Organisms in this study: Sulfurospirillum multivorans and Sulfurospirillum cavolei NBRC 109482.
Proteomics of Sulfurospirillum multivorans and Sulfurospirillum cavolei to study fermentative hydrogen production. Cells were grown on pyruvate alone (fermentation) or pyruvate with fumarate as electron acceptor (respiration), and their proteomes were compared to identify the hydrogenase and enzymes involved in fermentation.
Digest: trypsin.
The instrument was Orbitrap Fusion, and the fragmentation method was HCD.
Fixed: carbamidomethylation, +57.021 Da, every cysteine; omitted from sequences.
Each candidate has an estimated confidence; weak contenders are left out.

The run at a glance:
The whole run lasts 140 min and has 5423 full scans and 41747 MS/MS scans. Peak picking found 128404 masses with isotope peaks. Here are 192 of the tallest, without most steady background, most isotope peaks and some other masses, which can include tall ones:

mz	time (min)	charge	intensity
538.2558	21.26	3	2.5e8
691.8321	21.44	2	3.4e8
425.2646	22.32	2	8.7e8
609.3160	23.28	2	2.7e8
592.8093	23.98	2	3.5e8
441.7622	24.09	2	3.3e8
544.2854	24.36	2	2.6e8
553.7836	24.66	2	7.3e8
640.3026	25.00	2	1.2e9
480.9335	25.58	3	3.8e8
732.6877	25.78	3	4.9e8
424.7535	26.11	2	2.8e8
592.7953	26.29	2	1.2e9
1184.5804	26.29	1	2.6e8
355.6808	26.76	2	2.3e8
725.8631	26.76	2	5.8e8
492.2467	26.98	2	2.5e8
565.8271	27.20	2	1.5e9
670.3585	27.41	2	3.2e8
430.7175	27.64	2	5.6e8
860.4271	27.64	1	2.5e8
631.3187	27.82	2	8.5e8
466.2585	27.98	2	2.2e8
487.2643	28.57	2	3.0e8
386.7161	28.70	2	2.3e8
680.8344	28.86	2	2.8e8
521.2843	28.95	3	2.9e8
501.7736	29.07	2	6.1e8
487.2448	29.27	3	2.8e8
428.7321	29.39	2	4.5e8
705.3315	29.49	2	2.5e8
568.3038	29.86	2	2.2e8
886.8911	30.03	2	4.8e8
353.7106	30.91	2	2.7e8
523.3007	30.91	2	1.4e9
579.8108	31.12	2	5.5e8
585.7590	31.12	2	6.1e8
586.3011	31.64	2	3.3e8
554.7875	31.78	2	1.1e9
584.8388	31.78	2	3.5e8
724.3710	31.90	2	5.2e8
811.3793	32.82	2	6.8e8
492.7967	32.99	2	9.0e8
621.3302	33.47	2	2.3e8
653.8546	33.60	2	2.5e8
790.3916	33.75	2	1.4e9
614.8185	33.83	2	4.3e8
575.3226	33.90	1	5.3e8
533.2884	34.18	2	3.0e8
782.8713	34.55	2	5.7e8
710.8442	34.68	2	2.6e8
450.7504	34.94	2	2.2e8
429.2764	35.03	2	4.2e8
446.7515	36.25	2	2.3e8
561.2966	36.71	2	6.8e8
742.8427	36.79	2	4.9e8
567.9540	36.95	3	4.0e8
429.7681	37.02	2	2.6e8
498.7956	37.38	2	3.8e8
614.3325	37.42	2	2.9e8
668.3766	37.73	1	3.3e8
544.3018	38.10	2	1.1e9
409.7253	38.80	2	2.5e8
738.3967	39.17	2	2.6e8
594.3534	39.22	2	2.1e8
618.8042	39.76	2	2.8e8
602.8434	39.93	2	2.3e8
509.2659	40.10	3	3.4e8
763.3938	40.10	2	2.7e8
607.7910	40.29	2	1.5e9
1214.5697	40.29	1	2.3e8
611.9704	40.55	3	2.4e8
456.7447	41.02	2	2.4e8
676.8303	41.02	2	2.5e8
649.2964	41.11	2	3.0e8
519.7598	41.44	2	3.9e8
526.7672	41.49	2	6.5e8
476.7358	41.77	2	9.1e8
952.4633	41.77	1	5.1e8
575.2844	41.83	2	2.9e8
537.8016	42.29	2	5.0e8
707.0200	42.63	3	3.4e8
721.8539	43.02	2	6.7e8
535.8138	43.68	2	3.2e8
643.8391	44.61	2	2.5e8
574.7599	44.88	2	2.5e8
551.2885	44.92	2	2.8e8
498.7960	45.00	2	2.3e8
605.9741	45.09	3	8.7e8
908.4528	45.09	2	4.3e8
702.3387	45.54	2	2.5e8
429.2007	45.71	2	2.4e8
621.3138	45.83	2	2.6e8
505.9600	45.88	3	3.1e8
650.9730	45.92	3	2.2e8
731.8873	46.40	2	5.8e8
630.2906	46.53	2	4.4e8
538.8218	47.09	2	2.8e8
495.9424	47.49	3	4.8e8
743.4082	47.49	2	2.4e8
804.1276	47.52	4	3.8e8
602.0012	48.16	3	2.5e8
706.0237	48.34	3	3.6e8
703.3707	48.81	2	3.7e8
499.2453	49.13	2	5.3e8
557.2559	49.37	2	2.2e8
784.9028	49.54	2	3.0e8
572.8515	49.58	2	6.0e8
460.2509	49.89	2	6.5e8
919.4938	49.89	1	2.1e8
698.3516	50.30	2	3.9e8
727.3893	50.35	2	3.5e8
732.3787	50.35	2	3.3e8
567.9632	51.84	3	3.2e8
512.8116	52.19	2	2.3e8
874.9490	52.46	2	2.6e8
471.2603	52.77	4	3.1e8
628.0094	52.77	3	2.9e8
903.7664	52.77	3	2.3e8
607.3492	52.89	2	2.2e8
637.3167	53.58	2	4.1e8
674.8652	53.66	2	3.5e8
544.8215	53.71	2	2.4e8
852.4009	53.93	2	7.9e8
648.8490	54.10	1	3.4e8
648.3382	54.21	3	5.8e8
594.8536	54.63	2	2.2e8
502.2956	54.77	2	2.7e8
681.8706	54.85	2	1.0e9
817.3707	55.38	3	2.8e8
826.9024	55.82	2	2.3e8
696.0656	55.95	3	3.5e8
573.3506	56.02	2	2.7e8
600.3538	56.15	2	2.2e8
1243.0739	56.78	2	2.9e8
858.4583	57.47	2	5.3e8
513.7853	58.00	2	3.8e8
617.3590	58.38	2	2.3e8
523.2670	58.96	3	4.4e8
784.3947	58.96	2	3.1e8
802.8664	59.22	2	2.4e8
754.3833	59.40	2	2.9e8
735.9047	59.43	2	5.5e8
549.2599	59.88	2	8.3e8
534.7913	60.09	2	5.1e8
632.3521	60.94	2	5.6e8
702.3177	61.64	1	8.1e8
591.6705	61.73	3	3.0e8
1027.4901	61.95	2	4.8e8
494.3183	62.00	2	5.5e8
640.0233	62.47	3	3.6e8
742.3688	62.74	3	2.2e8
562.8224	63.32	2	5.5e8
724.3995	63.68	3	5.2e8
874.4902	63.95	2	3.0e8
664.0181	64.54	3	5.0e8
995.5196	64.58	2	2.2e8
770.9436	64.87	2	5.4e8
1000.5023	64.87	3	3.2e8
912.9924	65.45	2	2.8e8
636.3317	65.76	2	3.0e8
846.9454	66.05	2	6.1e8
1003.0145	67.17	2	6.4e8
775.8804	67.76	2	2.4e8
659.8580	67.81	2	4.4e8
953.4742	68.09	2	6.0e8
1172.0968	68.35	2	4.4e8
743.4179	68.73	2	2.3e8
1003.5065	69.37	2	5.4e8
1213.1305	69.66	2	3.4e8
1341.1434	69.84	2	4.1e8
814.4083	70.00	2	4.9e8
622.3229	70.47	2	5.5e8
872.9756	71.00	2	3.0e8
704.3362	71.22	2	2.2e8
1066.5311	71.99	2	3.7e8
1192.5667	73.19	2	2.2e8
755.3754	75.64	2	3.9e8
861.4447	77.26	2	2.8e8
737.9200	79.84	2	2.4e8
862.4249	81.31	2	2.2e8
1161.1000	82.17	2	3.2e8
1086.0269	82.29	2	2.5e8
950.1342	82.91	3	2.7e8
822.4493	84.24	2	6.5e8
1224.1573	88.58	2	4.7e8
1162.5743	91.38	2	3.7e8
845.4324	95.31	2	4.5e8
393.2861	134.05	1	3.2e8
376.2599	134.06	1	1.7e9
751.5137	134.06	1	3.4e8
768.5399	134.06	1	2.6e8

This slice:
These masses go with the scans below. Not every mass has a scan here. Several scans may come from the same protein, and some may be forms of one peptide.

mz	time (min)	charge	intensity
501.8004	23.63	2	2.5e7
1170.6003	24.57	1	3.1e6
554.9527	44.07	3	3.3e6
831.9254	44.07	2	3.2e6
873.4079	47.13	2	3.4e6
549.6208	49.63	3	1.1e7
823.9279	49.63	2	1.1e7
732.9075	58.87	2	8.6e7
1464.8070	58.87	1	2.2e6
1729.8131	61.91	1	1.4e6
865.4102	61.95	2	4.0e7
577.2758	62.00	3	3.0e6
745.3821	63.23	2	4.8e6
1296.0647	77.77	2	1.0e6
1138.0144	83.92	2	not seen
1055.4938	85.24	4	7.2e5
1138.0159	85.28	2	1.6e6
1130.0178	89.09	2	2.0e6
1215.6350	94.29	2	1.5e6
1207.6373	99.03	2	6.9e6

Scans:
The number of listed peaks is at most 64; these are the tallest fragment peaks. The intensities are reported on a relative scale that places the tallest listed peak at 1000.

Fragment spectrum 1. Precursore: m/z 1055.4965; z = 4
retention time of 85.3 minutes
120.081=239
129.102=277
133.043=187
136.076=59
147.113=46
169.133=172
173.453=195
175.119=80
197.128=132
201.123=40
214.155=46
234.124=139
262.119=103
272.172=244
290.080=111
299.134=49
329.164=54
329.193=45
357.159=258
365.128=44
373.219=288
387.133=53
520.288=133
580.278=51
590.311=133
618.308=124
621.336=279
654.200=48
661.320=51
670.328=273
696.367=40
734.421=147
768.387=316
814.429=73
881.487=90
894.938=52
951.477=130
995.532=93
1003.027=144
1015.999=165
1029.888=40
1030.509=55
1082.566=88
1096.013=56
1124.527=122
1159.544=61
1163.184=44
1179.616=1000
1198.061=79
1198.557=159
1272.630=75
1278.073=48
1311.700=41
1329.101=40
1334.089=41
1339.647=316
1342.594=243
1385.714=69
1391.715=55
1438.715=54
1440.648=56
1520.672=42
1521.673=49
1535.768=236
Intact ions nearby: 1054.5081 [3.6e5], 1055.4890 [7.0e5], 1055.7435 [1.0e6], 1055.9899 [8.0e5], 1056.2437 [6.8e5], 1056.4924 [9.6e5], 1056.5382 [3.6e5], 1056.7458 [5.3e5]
Ions assigned: y(1) +R = 175.119, y(2) +P = 272.172, y(3) +T = 373.219, y(4) +F = 520.288, y(5) +T = 621.336, y(6) +L = 734.421, y(7) +F = 881.487, y(8) +N = 995.532, y(9) +S = 1082.566, y(10) +P = 1179.616, y(10)²⁺ = 590.311, y(11) +C = 1339.647, y(11)²⁺ = 670.328, y(12) +V = 1438.715, y(13) +P = 1535.768, y(13)²⁺ = 768.387, b(2) +NF = 262.119, b(5) +KPM = 618.308, b(7) +PV = 814.429, b(9) +TD = 1030.509, b(10) +E = 1159.544, b(10)²⁺ = 580.278, b(11) +L = 1272.630, b(12) +I = 1385.714, b(15)²⁺ +DKC = 894.938, b(16)²⁺ +I = 951.477, b(17)²⁺ +E = 1015.999, b(18)²⁺ +C = 1096.013, b(19)²⁺ +G = 1124.527, b(20)²⁺ +F = 1198.061, b(21)²⁺ +C = 1278.073, b(22)²⁺ +E = 1342.594, b(24)²⁺ +PV = 1440.648, b(25)²⁺ +C = 1520.672, y(11)-H2O²⁺ = 661.320, b(22)-NH3²⁺ = 1334.089, a(2) = 234.124, internal-PV-CO = 169.133, internal-PV = 197.128, internal-VT = 201.123, internal-EC = 290.080, internal-PSN = 299.134, internal-PVC = 357.159, internal-CGF = 365.128, internal-CEP = 387.133, F immonium = 120.081, C(cam) immonium = 133.043, b(20)²⁺ 13C = 1198.557
Best hit: NFKPMPVTDELIDKCIECGFCEPVCPSNFLTFTPR (0.99)

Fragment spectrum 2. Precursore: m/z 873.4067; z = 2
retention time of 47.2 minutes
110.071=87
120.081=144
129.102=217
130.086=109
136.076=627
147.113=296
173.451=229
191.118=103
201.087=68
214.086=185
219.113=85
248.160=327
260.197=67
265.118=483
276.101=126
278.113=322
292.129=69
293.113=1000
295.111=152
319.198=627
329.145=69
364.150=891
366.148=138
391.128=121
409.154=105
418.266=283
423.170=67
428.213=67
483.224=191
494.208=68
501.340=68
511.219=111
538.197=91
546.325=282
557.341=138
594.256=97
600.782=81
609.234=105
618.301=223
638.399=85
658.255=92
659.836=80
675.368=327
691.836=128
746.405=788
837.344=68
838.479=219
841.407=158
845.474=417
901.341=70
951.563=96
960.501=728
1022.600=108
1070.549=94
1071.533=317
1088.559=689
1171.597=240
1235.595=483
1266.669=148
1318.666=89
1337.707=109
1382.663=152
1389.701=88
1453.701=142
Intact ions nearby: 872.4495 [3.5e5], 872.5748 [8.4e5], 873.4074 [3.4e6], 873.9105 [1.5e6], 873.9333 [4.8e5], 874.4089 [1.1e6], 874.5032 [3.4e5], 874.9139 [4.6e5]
Ions assigned: y(1) +K = 147.113, y(2) +T = 248.160, y(3) +A = 319.198, y(4) +V = 418.266, y(5) +Q = 546.325, y(6) +E = 675.368, y(7) +A = 746.405, y(8) +V = 845.474, y(9) +D = 960.501, y(10) +Q = 1088.559, y(11) +M(ox) = 1235.595, y(11)²⁺ = 618.301, y(12) +F = 1382.663, y(12)²⁺ = 691.836, y(13) +A = 1453.701, b(2) +YE = 293.113, b(3) +A = 364.150, b(4) +F = 511.219, b(5) +M(ox) = 658.255, b(7) +QD = 901.341, y(1)-H2O = 129.102, y(1)-NH3 = 130.086, y(10)-H2O = 1070.549, y(10)-NH3 = 1071.533, y(11)-CH4SO = 1171.597, y(12)-CH4SO = 1318.666, y(12)-CH4SO²⁺ = 659.836, y(13)-CH4SO = 1389.701, b(5)-CH4SO = 594.256, b(7)-CH4SO = 837.344, a(2) = 265.118, a(4) = 483.224, prec-CH4SO²⁺ = 841.407, internal-AF-CO = 191.118, internal-EA = 201.087, internal-AF = 219.113, internal-M(ox)Q = 276.101, internal-FM(ox) = 295.111, internal-AEQ = 329.145, internal-AFM(ox) = 366.148, internal-M(ox)QD = 391.128, internal-FM(ox)Q = 423.170, internal-VAEQ = 428.213, internal-AFM(ox)Q = 494.208, internal-FM(ox)QD = 538.197, F immonium = 120.081, Y immonium = 136.076
Best hit: YEAFM(ox)QDVAEQVATK (0.99)

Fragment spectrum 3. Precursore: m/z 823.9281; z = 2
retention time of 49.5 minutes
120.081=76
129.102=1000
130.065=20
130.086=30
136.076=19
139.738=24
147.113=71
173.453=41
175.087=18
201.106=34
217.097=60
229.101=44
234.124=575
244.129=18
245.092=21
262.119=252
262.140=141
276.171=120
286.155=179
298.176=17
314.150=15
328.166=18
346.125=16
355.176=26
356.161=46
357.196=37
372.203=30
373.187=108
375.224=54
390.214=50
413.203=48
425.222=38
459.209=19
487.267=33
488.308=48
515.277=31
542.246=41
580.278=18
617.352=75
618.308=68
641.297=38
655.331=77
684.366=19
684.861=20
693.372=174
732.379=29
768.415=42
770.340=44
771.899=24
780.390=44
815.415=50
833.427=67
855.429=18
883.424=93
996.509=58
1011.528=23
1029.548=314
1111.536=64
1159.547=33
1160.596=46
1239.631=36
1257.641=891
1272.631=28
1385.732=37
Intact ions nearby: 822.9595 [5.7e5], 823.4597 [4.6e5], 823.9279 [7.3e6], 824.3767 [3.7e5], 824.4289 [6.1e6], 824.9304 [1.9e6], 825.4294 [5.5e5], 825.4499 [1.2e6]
Compared with scan 1, this peptide measures about 2572.12 Da lighter. Shared peaks include scan 1's b(2), b(5), b(10), b(10)²⁺ and b(11).
Ions assigned: y(1) +K = 147.113, y(2) +D = 262.140, y(3) +I = 375.224, y(4) +L = 488.308, y(5) +E = 617.352, y(6) +D = 732.379, y(7) +T = 833.427, y(9) +PV = 1029.548, y(9)²⁺ = 515.277, y(10) +M = 1160.596, y(11) +P = 1257.641, b(2) +NF = 262.119, b(3) +K = 390.214, b(4) +P = 487.267, b(5) +M = 618.308, b(10) = 1159.547, b(10)²⁺ = 580.278, b(11) +L = 1272.631, y(1)-H2O = 129.102, y(1)-NH3 = 130.086, y(2)-H2O = 244.129, y(9)-H2O = 1011.528, y(11)-H2O = 1239.631, y(12)-NH3²⁺ = 684.861, b(2)-NH3 = 245.092, b(3)-H2O = 372.203, b(3)-NH3 = 373.187, a(2) = 234.124, prec-NH3²⁺ = 815.415, internal-PM-CO = 201.106, internal-PM = 229.101, internal-FK = 276.171, internal-PVT = 298.176, internal-TDE = 346.125, internal-KPM = 357.196, internal-PVTD = 413.203, internal-PMPV = 425.222, internal-TDEL = 459.209, internal-PVTDE = 542.246, internal-PMPVTD = 641.297, internal-PVTDEL = 655.331, F immonium = 120.081
Best hit: NFKPMPVTDELIDK (0.99)

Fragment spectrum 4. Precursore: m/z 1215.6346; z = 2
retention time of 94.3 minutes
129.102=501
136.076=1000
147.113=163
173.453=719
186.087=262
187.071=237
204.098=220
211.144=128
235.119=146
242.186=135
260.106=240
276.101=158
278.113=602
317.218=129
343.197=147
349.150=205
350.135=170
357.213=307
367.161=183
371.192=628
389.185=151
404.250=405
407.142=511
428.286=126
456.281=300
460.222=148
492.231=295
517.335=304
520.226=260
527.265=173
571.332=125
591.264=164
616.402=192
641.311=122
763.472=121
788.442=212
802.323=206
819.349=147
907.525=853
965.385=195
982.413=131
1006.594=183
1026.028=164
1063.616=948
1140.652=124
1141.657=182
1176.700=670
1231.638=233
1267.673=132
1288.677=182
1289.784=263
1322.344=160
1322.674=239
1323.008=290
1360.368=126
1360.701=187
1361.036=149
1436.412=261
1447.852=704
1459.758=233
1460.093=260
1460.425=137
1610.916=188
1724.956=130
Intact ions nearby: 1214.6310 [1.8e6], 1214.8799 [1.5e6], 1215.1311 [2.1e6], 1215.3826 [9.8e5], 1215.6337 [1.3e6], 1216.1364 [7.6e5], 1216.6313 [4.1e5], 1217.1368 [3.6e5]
Ions assigned: y(1) +K = 147.113, y(3) +AV = 317.218, y(4) +S = 404.250, y(5) +L = 517.335, y(6) +V = 616.402, y(7) +F = 763.472, y(9) +GS = 907.525, y(10) +V = 1006.594, y(11) +G = 1063.616, y(12) +L = 1176.700, y(13) +I = 1289.784, y(15) +GT = 1447.852, y(16) +Y = 1610.916, y(17) +N = 1724.956, b(3) +M(ox)AG = 276.101, b(4) +M = 407.142, b(5) +I = 520.226, b(6) +A = 591.264, b(8) +NN = 819.349, b(9) +Y = 982.413, y(1)-H2O = 129.102, b(6)-CH4SO = 527.265, b(7)-CH4SO = 641.311, b(8)-NH3 = 802.323, b(9)-NH3 = 965.385, a(5) = 492.231, internal-AN = 186.087, internal-AGM = 260.106, internal-NY = 278.113, Y immonium = 136.076
Best hit: M(ox)AGMIANNYGTILGVGSFVLSAVK with an M+1 precursor (0.60); alternatively MAGM(ox)IANNYGTILGVGSFVLSAVK with an M+1 precursor (0.40)

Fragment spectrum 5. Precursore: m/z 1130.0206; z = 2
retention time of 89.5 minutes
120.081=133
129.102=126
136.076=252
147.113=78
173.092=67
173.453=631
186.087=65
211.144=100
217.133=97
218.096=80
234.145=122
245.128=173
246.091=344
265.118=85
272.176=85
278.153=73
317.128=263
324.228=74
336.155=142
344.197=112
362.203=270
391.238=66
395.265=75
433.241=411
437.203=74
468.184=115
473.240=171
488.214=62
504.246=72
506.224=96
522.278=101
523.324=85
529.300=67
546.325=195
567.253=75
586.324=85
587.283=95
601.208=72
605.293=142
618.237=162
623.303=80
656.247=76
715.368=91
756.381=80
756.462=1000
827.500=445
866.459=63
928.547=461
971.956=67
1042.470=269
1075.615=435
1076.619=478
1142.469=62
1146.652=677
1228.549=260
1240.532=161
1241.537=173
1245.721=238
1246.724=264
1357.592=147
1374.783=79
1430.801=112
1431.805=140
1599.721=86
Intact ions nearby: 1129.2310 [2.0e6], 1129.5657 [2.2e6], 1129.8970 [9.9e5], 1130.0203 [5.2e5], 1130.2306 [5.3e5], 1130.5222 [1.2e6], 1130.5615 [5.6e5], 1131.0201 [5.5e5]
Ions assigned: y(1) +K = 147.113, y(2) +M = 278.153, y(3) +L = 391.238, y(4) +M = 522.278, y(6) +AY = 756.381, y(9) +GND = 1042.470, y(10) +W = 1228.549, y(11) +E = 1357.592, y(13) +EL = 1599.721, y(16)²⁺ +PFV = 971.956, b(2) +NM = 246.091, b(3) +A = 317.128, y(1)-H2O = 129.102, a(2) = 218.096, F immonium = 120.081, Y immonium = 136.076
Best hit: NMAPFVELEWGNDAYMLMK (0.99)

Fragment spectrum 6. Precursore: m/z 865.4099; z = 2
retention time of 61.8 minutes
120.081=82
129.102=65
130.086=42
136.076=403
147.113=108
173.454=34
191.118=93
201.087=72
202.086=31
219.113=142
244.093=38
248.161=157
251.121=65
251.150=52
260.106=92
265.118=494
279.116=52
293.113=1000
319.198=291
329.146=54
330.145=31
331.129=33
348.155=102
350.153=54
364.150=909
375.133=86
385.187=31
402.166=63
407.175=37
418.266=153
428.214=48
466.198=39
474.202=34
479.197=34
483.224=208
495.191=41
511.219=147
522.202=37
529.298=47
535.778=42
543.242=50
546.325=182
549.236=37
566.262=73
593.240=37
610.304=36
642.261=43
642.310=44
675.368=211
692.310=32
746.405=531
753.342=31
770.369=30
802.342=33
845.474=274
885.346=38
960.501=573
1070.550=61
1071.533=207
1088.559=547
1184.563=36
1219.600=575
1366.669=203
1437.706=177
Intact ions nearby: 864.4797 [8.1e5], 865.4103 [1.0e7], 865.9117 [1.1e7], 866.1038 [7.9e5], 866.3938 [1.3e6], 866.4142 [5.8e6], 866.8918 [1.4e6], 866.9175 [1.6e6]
Relative to scan 2, this peptide measures about 15.99 Da lighter. Shared peaks include that scan's y(3), y(4), y(5), y(6), y(7), y(8), y(9) and y(10). Shifted by that mass, divided by the ion's charge: scan 2's b(5) to 642.261, b(7) to 885.346, y(11) to 1219.600, y(11)²⁺ to 610.304, y(12) to 1366.669.
Ions assigned: y(1) +K = 147.113, y(2) +T = 248.161, y(3) +A = 319.198, y(4) +V = 418.266, y(5) +Q = 546.325, y(6) +E = 675.368, y(7) +A = 746.405, y(8) +V = 845.474, y(9) +D = 960.501, y(10) +Q = 1088.559, y(11) +M = 1219.600, y(11)²⁺ = 610.304, y(12) +F = 1366.669, y(13) +A = 1437.706, b(2) +YE = 293.113, b(3) +A = 364.150, b(4) +F = 511.219, b(5) +M = 642.261, b(7) +QD = 885.346, y(1)-H2O = 129.102, y(1)-NH3 = 130.086, y(5)-NH3 = 529.298, y(10)-H2O = 1070.550, y(10)-NH3 = 1071.533, y(10)-H2O²⁺ = 535.778, a(2) = 265.118, a(4) = 483.224, internal-AF-CO = 191.118, internal-EA = 201.087, internal-AF = 219.113, internal-QD = 244.093, internal-FM-CO = 251.121, internal-MQ = 260.106, internal-FM = 279.116, internal-AEQ = 329.146, internal-EAF-H2O = 330.145, internal-EAF = 348.155, internal-AFM = 350.153, internal-MQD = 375.133, internal-FMQ = 407.175, internal-VAEQ = 428.214, internal-MQDV = 474.202, internal-EAFM = 479.197, internal-FMQD = 522.202, F immonium = 120.081, Y immonium = 136.076
Best hit: YEAFMQDVAEQVATK (0.99)

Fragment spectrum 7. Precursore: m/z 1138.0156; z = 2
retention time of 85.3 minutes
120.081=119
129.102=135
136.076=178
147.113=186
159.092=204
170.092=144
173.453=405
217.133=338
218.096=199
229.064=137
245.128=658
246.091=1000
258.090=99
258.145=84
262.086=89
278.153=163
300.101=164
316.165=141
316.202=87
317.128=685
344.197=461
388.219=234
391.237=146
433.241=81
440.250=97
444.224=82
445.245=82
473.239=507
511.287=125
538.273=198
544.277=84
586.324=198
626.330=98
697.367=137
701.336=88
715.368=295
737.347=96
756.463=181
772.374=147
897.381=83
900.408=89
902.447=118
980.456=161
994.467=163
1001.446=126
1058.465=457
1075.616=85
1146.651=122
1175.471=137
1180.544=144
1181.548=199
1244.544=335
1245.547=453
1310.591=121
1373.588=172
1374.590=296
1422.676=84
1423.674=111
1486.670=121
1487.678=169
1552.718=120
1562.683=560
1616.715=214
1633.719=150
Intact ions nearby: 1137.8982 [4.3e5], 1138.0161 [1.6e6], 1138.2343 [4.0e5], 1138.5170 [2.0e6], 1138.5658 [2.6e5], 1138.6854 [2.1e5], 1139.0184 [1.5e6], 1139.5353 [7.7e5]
Against scan 5, this peptide measures about 15.99 Da heavier. The peaks in common include scan 5's b(2), b(3), y(1), y(2) and y(3). Shifted by that mass: scan 5's y(4) to 538.273, y(6) to 772.374, y(9) to 1058.465, y(10) to 1244.544, y(11) to 1373.588.
Ions assigned: y(1) +K = 147.113, y(2) +M = 278.153, y(3) +L = 391.237, y(4) +M(ox) = 538.273, y(5) +Y = 701.336, y(6) +A = 772.374, y(8) +ND = 1001.446, y(9) +G = 1058.465, y(10) +W = 1244.544, y(11) +E = 1373.588, y(12) +L = 1486.670, b(2) +NM = 246.091, b(3) +A = 317.128, b(8) = 902.447, y(1)-H2O = 129.102, y(9)-CH4SO = 994.467, y(10)-CH4SO = 1180.544, y(12)-CH4SO = 1422.676, b(2)-NH3 = 229.064, b(3)-NH3 = 300.101, a(2) = 218.096, internal-APF = 316.165, internal-PFV = 344.197, internal-PFVE = 473.239, internal-PFVEL = 586.324, internal-PFVELE = 715.368, F immonium = 120.081, Y immonium = 136.076, W immonium = 159.092, y(10)-CH4SO 13C = 1181.548, y(10) 13C = 1245.547, y(12)-CH4SO 13C = 1423.674, y(12) 13C = 1487.678
Best hit: NMAPFVELEWGNDAYM(ox)LMK (0.99)

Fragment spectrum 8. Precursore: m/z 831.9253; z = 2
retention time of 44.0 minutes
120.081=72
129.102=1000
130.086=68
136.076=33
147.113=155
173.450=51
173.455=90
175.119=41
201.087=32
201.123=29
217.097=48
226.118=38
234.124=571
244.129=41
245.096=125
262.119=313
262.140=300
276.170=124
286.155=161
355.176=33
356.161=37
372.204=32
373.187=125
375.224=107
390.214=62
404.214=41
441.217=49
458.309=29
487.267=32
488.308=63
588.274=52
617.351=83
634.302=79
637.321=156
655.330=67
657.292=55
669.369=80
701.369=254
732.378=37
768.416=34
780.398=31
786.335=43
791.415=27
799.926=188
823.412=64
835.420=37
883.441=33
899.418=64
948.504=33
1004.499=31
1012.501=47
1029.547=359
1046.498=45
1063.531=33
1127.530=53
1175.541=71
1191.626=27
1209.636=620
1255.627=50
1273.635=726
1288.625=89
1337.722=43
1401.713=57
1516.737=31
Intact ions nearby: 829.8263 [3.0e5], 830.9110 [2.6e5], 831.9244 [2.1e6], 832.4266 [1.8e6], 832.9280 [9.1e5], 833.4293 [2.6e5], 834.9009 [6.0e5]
Against scan 3, this peptide measures about 15.99 Da heavier. Shared peaks include scan 3's b(4), y(1), y(2), y(3), y(4), y(5), y(6) and y(9). Shifted by that mass, divided by the ion's charge: that scan's b(5) to 634.302, b(10) to 1175.541, b(10)²⁺ to 588.274, b(11) to 1288.625, y(11) to 1273.635.
Ions assigned: y(1) +K = 147.113, y(2) +D = 262.140, y(3) +I = 375.224, y(4) +L = 488.308, y(5) +E = 617.351, y(6) +D = 732.378, y(9) +PVT = 1029.547, y(11) +PM(ox) = 1273.635, y(11)²⁺ = 637.321, b(2) +NF = 262.119, b(3) +K = 390.214, b(4) +P = 487.267, b(5) +M(ox) = 634.302, b(9) = 1046.498, b(10) +E = 1175.541, b(10)²⁺ = 588.274, b(11) +L = 1288.625, b(12) +I = 1401.713, b(13) +D = 1516.737, y(1)-H2O = 129.102, y(1)-NH3 = 130.086, y(2)-H2O = 244.129, y(11)-CH4SO = 1209.636, y(11)-H2O = 1255.627, b(2)-NH3 = 245.096, b(3)-H2O = 372.204, b(3)-NH3 = 373.187, a(2) = 234.124, prec-CH4SO²⁺ = 799.926, prec-NH3²⁺ = 823.412, internal-VT = 201.123, internal-FK = 276.170, internal-PM(ox)PV = 441.217, internal-PVTDEL = 655.330, internal-PM(ox)PVTD = 657.292, F immonium = 120.081
Best hit: NFKPM(ox)PVTDELIDK (0.99)

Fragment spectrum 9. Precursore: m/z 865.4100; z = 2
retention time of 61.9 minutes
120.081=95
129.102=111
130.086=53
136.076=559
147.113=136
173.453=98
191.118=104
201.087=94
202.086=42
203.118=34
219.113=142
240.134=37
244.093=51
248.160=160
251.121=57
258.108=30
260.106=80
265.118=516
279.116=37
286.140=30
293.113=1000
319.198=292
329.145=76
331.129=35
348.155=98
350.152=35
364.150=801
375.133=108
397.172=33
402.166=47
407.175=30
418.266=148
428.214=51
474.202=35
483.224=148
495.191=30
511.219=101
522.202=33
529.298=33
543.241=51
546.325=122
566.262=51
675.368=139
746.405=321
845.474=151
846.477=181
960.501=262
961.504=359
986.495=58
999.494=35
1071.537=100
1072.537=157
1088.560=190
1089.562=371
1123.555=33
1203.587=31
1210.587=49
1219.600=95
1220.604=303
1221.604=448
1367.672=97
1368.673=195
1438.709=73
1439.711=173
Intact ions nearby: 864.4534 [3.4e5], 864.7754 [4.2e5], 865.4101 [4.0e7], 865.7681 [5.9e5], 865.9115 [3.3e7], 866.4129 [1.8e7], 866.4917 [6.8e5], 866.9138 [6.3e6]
The same precursor as scan 6 and at about the same time. Recurring here: that scan's y(4), y(5), y(6), y(7), y(8), y(9), y(10) and y(11).
Ions assigned: y(1) +K = 147.113, y(2) +T = 248.160, y(3) +A = 319.198, y(4) +V = 418.266, y(5) +Q = 546.325, y(6) +E = 675.368, y(7) +A = 746.405, y(8) +V = 845.474, y(9) +D = 960.501, y(10) +Q = 1088.560, y(11) +M = 1219.600, b(2) +YE = 293.113, b(3) +A = 364.150, b(4) +F = 511.219, y(1)-H2O = 129.102, y(1)-NH3 = 130.086, y(5)-NH3 = 529.298, y(10)-NH3 = 1071.537, a(2) = 265.118, a(4) = 483.224, internal-AF-CO = 191.118, internal-EA = 201.087, internal-AF = 219.113, internal-QD = 244.093, internal-FM-CO = 251.121, internal-EQ = 258.108, internal-MQ = 260.106, internal-FM = 279.116, internal-DVA = 286.140, internal-AEQ = 329.145, internal-EAF = 348.155, internal-AFM = 350.152, internal-FMQ = 407.175, internal-VAEQ = 428.214, internal-MQDV = 474.202, F immonium = 120.081, Y immonium = 136.076
Best hit: YEAFMQDVAEQVATK (0.99)
Likely co-fragmented peptide: DMQFSHSDYFSLVR, 2+, precursor 866.39. Ions: b(3) = 375.133, b(4) = 522.202, y(8) = 986.495, y(9) = 1123.555, y(10) = 1210.587

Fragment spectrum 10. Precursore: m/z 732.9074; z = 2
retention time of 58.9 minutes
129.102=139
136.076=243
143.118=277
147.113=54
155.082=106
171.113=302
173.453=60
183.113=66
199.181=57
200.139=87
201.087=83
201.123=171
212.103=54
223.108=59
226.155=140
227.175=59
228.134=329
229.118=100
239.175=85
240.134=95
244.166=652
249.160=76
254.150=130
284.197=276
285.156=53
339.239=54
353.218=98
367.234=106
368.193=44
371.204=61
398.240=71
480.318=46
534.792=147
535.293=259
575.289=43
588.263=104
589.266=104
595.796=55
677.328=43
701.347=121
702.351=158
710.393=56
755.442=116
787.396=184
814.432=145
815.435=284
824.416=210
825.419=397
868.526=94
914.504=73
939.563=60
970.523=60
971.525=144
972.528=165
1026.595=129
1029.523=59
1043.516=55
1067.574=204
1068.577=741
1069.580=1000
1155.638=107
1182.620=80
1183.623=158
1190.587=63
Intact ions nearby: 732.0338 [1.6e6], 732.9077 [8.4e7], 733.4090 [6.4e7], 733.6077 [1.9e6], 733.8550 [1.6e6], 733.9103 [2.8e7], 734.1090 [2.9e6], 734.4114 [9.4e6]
Ions assigned: y(1) +K = 147.113, y(2) +P = 244.166, y(5) +NDD = 588.263, y(6) +I = 701.347, y(7) +I = 814.432, y(9) +GV = 970.523, y(10) +P = 1067.574, b(2) +GL = 171.113, b(3) +L = 284.197, b(4) +N = 398.240, y(1)-H2O = 129.102, y(2)-H2O = 226.155, b(6)-NH3 = 535.293, a(2) = 143.118, internal-PGV = 254.150, internal-PGVI = 367.234, internal-NPGV = 368.193, internal-PGVII = 480.318
Best hit: GLLNPGVIINDDPK (0.99)

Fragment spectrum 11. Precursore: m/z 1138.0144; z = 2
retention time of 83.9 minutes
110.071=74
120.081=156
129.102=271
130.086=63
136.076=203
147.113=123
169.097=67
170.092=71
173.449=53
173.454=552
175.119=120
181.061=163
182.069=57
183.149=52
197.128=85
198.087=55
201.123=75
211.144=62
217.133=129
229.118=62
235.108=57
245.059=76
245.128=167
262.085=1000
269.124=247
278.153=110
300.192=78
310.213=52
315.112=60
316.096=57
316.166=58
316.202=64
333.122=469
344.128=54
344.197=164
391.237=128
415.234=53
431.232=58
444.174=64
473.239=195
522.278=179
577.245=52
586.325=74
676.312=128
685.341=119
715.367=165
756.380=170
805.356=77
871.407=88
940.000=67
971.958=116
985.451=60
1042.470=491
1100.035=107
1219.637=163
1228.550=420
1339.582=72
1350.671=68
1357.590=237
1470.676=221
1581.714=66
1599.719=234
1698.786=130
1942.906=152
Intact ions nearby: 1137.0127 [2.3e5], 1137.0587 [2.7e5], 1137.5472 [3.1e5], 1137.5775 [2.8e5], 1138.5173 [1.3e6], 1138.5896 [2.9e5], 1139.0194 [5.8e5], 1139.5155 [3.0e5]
The same precursor as scan 7. A modification may sit on another residue here, which would move the fragments between the two sites. Recurring here: that scan's y(1), y(2) and y(3).
Ions assigned: y(1) +K = 147.113, y(2) +M = 278.153, y(3) +L = 391.237, y(4) +M = 522.278, y(5) +Y = 685.341, y(6) +A = 756.380, y(7) +D = 871.407, y(8) +N = 985.451, y(9) +G = 1042.470, y(10) +W = 1228.550, y(11) +E = 1357.590, y(12) +L = 1470.676, y(13) +E = 1599.719, y(14) +V = 1698.786, y(16) +PF = 1942.906, y(16)²⁺ = 971.958, b(2) +NM(ox) = 262.085, b(3) +A = 333.122, b(5) +PF = 577.245, b(6) +V = 676.312, b(7) +E = 805.356, y(1)-H2O = 129.102, y(1)-NH3 = 130.086, y(11)-H2O = 1339.582, y(13)-H2O = 1581.714, b(2)-CH4SO = 198.087, b(2)-NH3 = 245.059, b(3)-CH4SO = 269.124, b(3)-H2O = 315.112, b(3)-NH3 = 316.096, internal-AP = 169.097, internal-VE-CO = 201.123, internal-PF-CO = 217.133, internal-VE = 229.118, internal-AY = 235.108, internal-PF = 245.128, internal-APF = 316.166, internal-PFV = 344.197, internal-APFV = 415.234, internal-PFVE = 473.239, internal-PFVEL = 586.325, internal-PFVELE = 715.367, F immonium = 120.081, Y immonium = 136.076
Best hit: NM(ox)APFVELEWGNDAYMLMK (0.99)

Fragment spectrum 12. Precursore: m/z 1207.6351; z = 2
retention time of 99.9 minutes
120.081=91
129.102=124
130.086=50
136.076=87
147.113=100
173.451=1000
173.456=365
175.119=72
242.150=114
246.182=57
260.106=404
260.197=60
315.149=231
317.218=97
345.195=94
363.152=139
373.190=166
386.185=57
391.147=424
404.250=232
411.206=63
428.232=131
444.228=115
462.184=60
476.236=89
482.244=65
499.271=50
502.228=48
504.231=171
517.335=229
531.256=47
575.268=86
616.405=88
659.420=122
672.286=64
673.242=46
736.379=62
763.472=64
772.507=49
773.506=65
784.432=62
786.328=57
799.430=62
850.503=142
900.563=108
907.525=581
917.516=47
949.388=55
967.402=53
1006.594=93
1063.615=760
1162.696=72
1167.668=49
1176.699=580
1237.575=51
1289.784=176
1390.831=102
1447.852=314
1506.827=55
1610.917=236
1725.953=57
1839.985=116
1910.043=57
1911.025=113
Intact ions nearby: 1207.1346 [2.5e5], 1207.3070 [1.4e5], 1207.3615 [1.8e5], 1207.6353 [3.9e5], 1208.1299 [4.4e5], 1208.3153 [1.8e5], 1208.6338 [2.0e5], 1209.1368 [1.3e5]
Ions assigned: y(1) +K = 147.113, y(2) +V = 246.182, y(3) +A = 317.218, y(4) +S = 404.250, y(5) +L = 517.335, y(6) +V = 616.405, y(7) +F = 763.472, y(8) +S = 850.503, y(9) +G = 907.525, y(10) +V = 1006.594, y(11) +G = 1063.615, y(12) +L = 1176.699, y(13) +I = 1289.784, y(14) +T = 1390.831, y(15) +G = 1447.852, y(16) +Y = 1610.917, y(19) +ANN = 1910.043, b(3) +MAG = 260.106, b(4) +M = 391.147, b(5) +I = 504.231, b(6) +A = 575.268, b(12) = 1237.575, y(1)-H2O = 129.102, y(1)-NH3 = 130.086, b(7)-NH3 = 672.286, b(8)-NH3 = 786.328, b(9)-NH3 = 949.388, a(4) = 363.152, a(5) = 476.236, internal-AGMI = 373.190, F immonium = 120.081, Y immonium = 136.076
Best hit: MAGMIANNYGTILGVGSFVLSAVK with an M+1 precursor (0.55); alternatively MAGMIANN(deam)YGTILGVGSFVLSAVK (0.35); alternatively MAGMIAN(deam)NYGTILGVGSFVLSAVK (0.05)

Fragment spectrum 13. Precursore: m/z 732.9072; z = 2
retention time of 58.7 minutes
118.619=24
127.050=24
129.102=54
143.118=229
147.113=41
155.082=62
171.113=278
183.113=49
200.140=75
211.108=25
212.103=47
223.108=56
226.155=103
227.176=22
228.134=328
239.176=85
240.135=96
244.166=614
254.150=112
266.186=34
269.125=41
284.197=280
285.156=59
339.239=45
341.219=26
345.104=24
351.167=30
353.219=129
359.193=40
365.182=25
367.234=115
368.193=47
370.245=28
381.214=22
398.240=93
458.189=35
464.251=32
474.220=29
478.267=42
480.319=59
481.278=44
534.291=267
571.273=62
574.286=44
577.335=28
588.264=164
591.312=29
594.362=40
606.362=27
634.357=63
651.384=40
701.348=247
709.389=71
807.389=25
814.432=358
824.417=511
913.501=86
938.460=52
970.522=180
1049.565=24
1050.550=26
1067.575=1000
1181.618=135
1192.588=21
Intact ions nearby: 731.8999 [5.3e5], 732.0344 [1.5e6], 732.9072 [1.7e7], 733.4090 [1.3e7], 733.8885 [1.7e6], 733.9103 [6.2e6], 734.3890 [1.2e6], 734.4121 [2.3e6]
Same precursor as scan 10 and at about the same time. The peaks in common include scan 10's b(4), y(1), y(2), y(5), y(6), y(7), y(9) and y(10).
Ions assigned: y(1) +K = 147.113, y(2) +P = 244.166, y(3) +D = 359.193, y(4) +D = 474.220, y(5) +N = 588.264, y(6) +I = 701.348, y(7) +I = 814.432, y(8) +V = 913.501, y(9) +G = 970.522, y(10) +P = 1067.575, y(10)²⁺ = 534.291, y(11) +N = 1181.618, y(11)²⁺ = 591.312, b(2) +GL = 171.113, b(3) +L = 284.197, b(4) +N = 398.240, b(7) +PGV = 651.384, y(1)-H2O = 129.102, y(2)-H2O = 226.155, y(10)-H2O = 1049.565, y(10)-NH3 = 1050.550, b(3)-H2O = 266.186, b(4)-NH3 = 381.214, b(5)-NH3 = 478.267, b(7)-NH3 = 634.357, a(2) = 143.118, a(4) = 370.245, internal-PG = 155.082, internal-LN-CO = 200.140, internal-NP = 212.103, internal-LL = 227.176, internal-LN = 228.134, internal-PGV = 254.150, internal-NPG = 269.125, internal-LLN = 341.219, internal-NDD = 345.104, internal-PGVI = 367.234, internal-NPGV = 368.193, internal-INDD = 458.189, internal-PGVII = 480.319, internal-PGVIIN = 594.362
Best hit: GLLNPGVIINDDPK (0.99)

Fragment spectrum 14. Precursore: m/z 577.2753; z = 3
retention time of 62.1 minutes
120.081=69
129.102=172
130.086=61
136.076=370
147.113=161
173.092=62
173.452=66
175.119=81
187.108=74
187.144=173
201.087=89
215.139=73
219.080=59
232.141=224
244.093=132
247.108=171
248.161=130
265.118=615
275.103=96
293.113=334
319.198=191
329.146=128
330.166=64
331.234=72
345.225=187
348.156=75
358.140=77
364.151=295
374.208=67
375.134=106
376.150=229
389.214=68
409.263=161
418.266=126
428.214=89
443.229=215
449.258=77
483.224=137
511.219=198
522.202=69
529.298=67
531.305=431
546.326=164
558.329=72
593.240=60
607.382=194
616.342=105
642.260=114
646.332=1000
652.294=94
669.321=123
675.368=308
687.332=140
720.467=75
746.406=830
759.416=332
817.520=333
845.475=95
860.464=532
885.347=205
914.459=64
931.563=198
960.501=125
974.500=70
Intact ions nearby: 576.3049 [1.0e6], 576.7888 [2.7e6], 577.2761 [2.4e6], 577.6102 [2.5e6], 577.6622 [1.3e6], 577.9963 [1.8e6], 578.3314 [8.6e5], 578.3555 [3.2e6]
The same neutral mass as scan 6, at another charge and at about the same time. Recurring here: that scan's y(2), y(3), y(4), y(5), y(6), y(7), y(8) and y(9).
Ions assigned: y(1) +K = 147.113, y(2) +T = 248.161, y(3) +A = 319.198, y(4) +V = 418.266, y(5) +Q = 546.326, y(6) +E = 675.368, y(7) +A = 746.406, y(8) +V = 845.475, y(9) +D = 960.501, b(2) +YE = 293.113, b(3) +A = 364.151, b(4) +F = 511.219, b(5) +M = 642.260, b(7) +QD = 885.347, y(1)-H2O = 129.102, y(1)-NH3 = 130.086, y(5)-NH3 = 529.298, b(2)-H2O = 275.103, a(2) = 265.118, a(4) = 483.224, internal-AEQ = 329.146, internal-EAF = 348.156, internal-MQD = 375.134, internal-VAEQ = 428.214, internal-FMQD = 522.202, F immonium = 120.081, Y immonium = 136.076
Best hit: YEAFMQDVAEQVATK (0.99)

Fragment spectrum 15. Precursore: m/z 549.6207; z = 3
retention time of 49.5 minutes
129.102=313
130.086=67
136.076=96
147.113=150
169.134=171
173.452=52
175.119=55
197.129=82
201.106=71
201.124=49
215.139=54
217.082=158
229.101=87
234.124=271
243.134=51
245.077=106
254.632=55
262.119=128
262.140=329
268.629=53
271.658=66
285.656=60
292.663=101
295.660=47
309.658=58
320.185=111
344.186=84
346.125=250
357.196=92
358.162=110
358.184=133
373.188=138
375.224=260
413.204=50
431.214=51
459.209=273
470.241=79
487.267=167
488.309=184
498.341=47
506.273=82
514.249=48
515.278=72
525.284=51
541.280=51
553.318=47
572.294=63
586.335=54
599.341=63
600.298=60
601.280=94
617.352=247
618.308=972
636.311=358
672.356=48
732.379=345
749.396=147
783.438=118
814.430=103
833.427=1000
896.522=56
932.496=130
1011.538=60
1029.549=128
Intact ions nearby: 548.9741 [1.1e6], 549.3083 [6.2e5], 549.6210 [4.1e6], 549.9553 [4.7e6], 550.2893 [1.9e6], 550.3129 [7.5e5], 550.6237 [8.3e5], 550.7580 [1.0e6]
Same neutral mass as scan 3, at another charge and at about the same time. Shared peaks include scan 3's y(2), y(3), y(4), y(5), y(6), y(7), y(9) and y(9)²⁺.
Ions assigned: y(1) +K = 147.113, y(2) +D = 262.140, y(3) +I = 375.224, y(4) +L = 488.309, y(5) +E = 617.352, y(6) +D = 732.379, y(7) +T = 833.427, y(8) +V = 932.496, y(9) +P = 1029.549, y(9)²⁺ = 515.278, b(2) +NF = 262.119, b(4) +KP = 487.267, b(5) +M = 618.308, b(5)²⁺ = 309.658, b(6)²⁺ +P = 358.184, b(7) +V = 814.430, y(1)-H2O = 129.102, y(1)-NH3 = 130.086, y(5)-H2O = 599.341, y(9)-H2O = 1011.538, y(9)-H2O²⁺ = 506.273, b(3)-NH3 = 373.188, b(4)-NH3 = 470.241, b(5)-H2O = 600.298, b(5)-NH3 = 601.280, a(2) = 234.124, internal-PV-CO = 169.134, internal-PV = 197.129, internal-PM-CO = 201.106, internal-VT = 201.124, internal-EL-CO = 215.139, internal-TD = 217.082, internal-PM = 229.101, internal-EL = 243.134, internal-DE = 245.077, internal-TDE = 346.125, internal-KPM = 357.196, internal-DEL = 358.162, internal-PVTD = 413.204, internal-TDEL = 459.209
Best hit: NFKPMPVTDELIDK (0.99)

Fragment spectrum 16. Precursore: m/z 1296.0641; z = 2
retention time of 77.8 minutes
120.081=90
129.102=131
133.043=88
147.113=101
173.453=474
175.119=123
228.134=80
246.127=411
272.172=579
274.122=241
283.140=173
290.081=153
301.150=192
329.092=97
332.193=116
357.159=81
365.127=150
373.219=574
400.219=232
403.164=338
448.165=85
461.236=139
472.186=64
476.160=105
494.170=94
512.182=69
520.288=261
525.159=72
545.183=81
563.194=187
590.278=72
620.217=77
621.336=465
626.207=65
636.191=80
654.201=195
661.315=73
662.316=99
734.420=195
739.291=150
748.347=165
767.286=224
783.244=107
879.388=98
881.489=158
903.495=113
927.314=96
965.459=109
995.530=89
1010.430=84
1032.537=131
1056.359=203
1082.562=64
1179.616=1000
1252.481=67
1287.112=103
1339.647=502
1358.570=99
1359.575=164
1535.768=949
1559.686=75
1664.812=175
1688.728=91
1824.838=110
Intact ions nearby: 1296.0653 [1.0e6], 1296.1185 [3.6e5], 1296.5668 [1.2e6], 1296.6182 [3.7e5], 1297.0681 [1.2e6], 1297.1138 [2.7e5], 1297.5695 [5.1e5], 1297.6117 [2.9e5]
Compared with scan 1, the neutral mass is about 1627.84 Da lighter. The peaks in common include scan 1's y(5), y(6), y(7), y(8), y(9), y(10), y(11) and y(13).
Ions assigned: y(1) +R = 175.119, y(2) +P = 272.172, y(3) +T = 373.219, y(4) +F = 520.288, y(5) +T = 621.336, y(6) +L = 734.420, y(7) +F = 881.489, y(8) +N = 995.530, y(9) +S = 1082.562, y(10) +P = 1179.616, y(11) +C = 1339.647, y(13) +PV = 1535.768, y(14) +E = 1664.812, y(15) +C = 1824.838, b(2) +CI = 274.122, b(3) +E = 403.164, b(4) +C = 563.194, b(5) +G = 620.217, b(6) +F = 767.286, b(7) +C = 927.314, b(8) +E = 1056.359, b(10) +PV = 1252.481, y(11)-H2O²⁺ = 661.315, b(4)-H2O = 545.183, a(1) = 133.043, a(2) = 246.127, a(6) = 739.291, internal-EC = 290.081, internal-PVC = 357.159, internal-CGF = 365.127, internal-ECGF = 494.170, internal-CGFC = 525.159, F immonium = 120.081
Best hit: CIECGFCEPVCPSNFLTFTPR (0.99)
Likely co-fragmented peptide: ATQVFDKLETVSNFMMSAEENAK, 2+, precursor 1295.61. Ions: y(1) = 147.113, b(3) = 301.150, y(3) = 332.193, b(4) = 400.219, y(4) = 461.236, y(5) = 590.278, b(6) = 662.316, y(7) = 748.347, y(8) = 879.388, b(8) = 903.495, y(9) = 1010.430, b(9) = 1032.537, y(12) = 1358.570

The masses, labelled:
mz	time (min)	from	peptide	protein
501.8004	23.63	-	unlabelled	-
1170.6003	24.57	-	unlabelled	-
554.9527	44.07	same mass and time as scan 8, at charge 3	NFKPM(ox)PVTDELIDK	D-lactate dehydrogenase (cytochrome) (A0AA86DYV9)
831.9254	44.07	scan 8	NFKPM(ox)PVTDELIDK	D-lactate dehydrogenase (cytochrome) (A0AA86DYV9)
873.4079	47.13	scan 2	YEAFM(ox)QDVAEQVATK	D-lactate dehydrogenase (cytochrome) (A0AA86DYV9)
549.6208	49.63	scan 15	NFKPMPVTDELIDK	D-lactate dehydrogenase (cytochrome) (A0AA86DYV9)
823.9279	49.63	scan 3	NFKPMPVTDELIDK	D-lactate dehydrogenase (cytochrome) (A0AA86DYV9)
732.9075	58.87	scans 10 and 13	GLLNPGVIINDDPK	D-lactate dehydrogenase (cytochrome) (A0AA86DYV9)
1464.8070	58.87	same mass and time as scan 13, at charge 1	GLLNPGVIINDDPK	D-lactate dehydrogenase (cytochrome) (A0AA86DYV9)
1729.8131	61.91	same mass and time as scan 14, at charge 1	YEAFMQDVAEQVATK	D-lactate dehydrogenase (cytochrome) (A0AA86DYV9)
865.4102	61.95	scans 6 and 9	YEAFMQDVAEQVATK	D-lactate dehydrogenase (cytochrome) (A0AA86DYV9)
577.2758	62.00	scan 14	YEAFMQDVAEQVATK	D-lactate dehydrogenase (cytochrome) (A0AA86DYV9)
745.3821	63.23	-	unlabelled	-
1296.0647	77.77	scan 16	CIECGFCEPVCPSNFLTFTPR	D-lactate dehydrogenase (cytochrome) (A0AA86DYV9)
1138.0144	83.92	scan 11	NM(ox)APFVELEWGNDAYMLMK	D-lactate dehydrogenase (cytochrome) (A0AA86DYV9)
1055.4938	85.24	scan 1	NFKPMPVTDELIDKCIECGFCEPVCPSNFLTFTPR	D-lactate dehydrogenase (cytochrome) (A0AA86DYV9)
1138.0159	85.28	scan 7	NMAPFVELEWGNDAYM(ox)LMK	D-lactate dehydrogenase (cytochrome) (A0AA86DYV9)
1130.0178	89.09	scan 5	NMAPFVELEWGNDAYMLMK	D-lactate dehydrogenase (cytochrome) (A0AA86DYV9)
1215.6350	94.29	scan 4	M(ox)AGMIANNYGTILGVGSFVLSAVK with an M+1 precursor (site uncertain)	D-lactate dehydrogenase (cytochrome) (A0AA86DYV9)
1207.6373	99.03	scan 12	MAGMIANNYGTILGVGSFVLSAVK with an M+1 precursor (uncertain)	D-lactate dehydrogenase (cytochrome) (A0AA86DYV9)

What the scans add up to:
- Scans 1, 2, 3, 4, 5, 6, 7, 8, 9, 10, 11, 12, 13, 14, 15 and 16: 7 peptides of D-lactate dehydrogenase (cytochrome) (SMUL_0787, A0AA86DYV9). These scans cover residues 458-472, 486-504, 514-527, 532-566 and 637-660 of its 941 residues.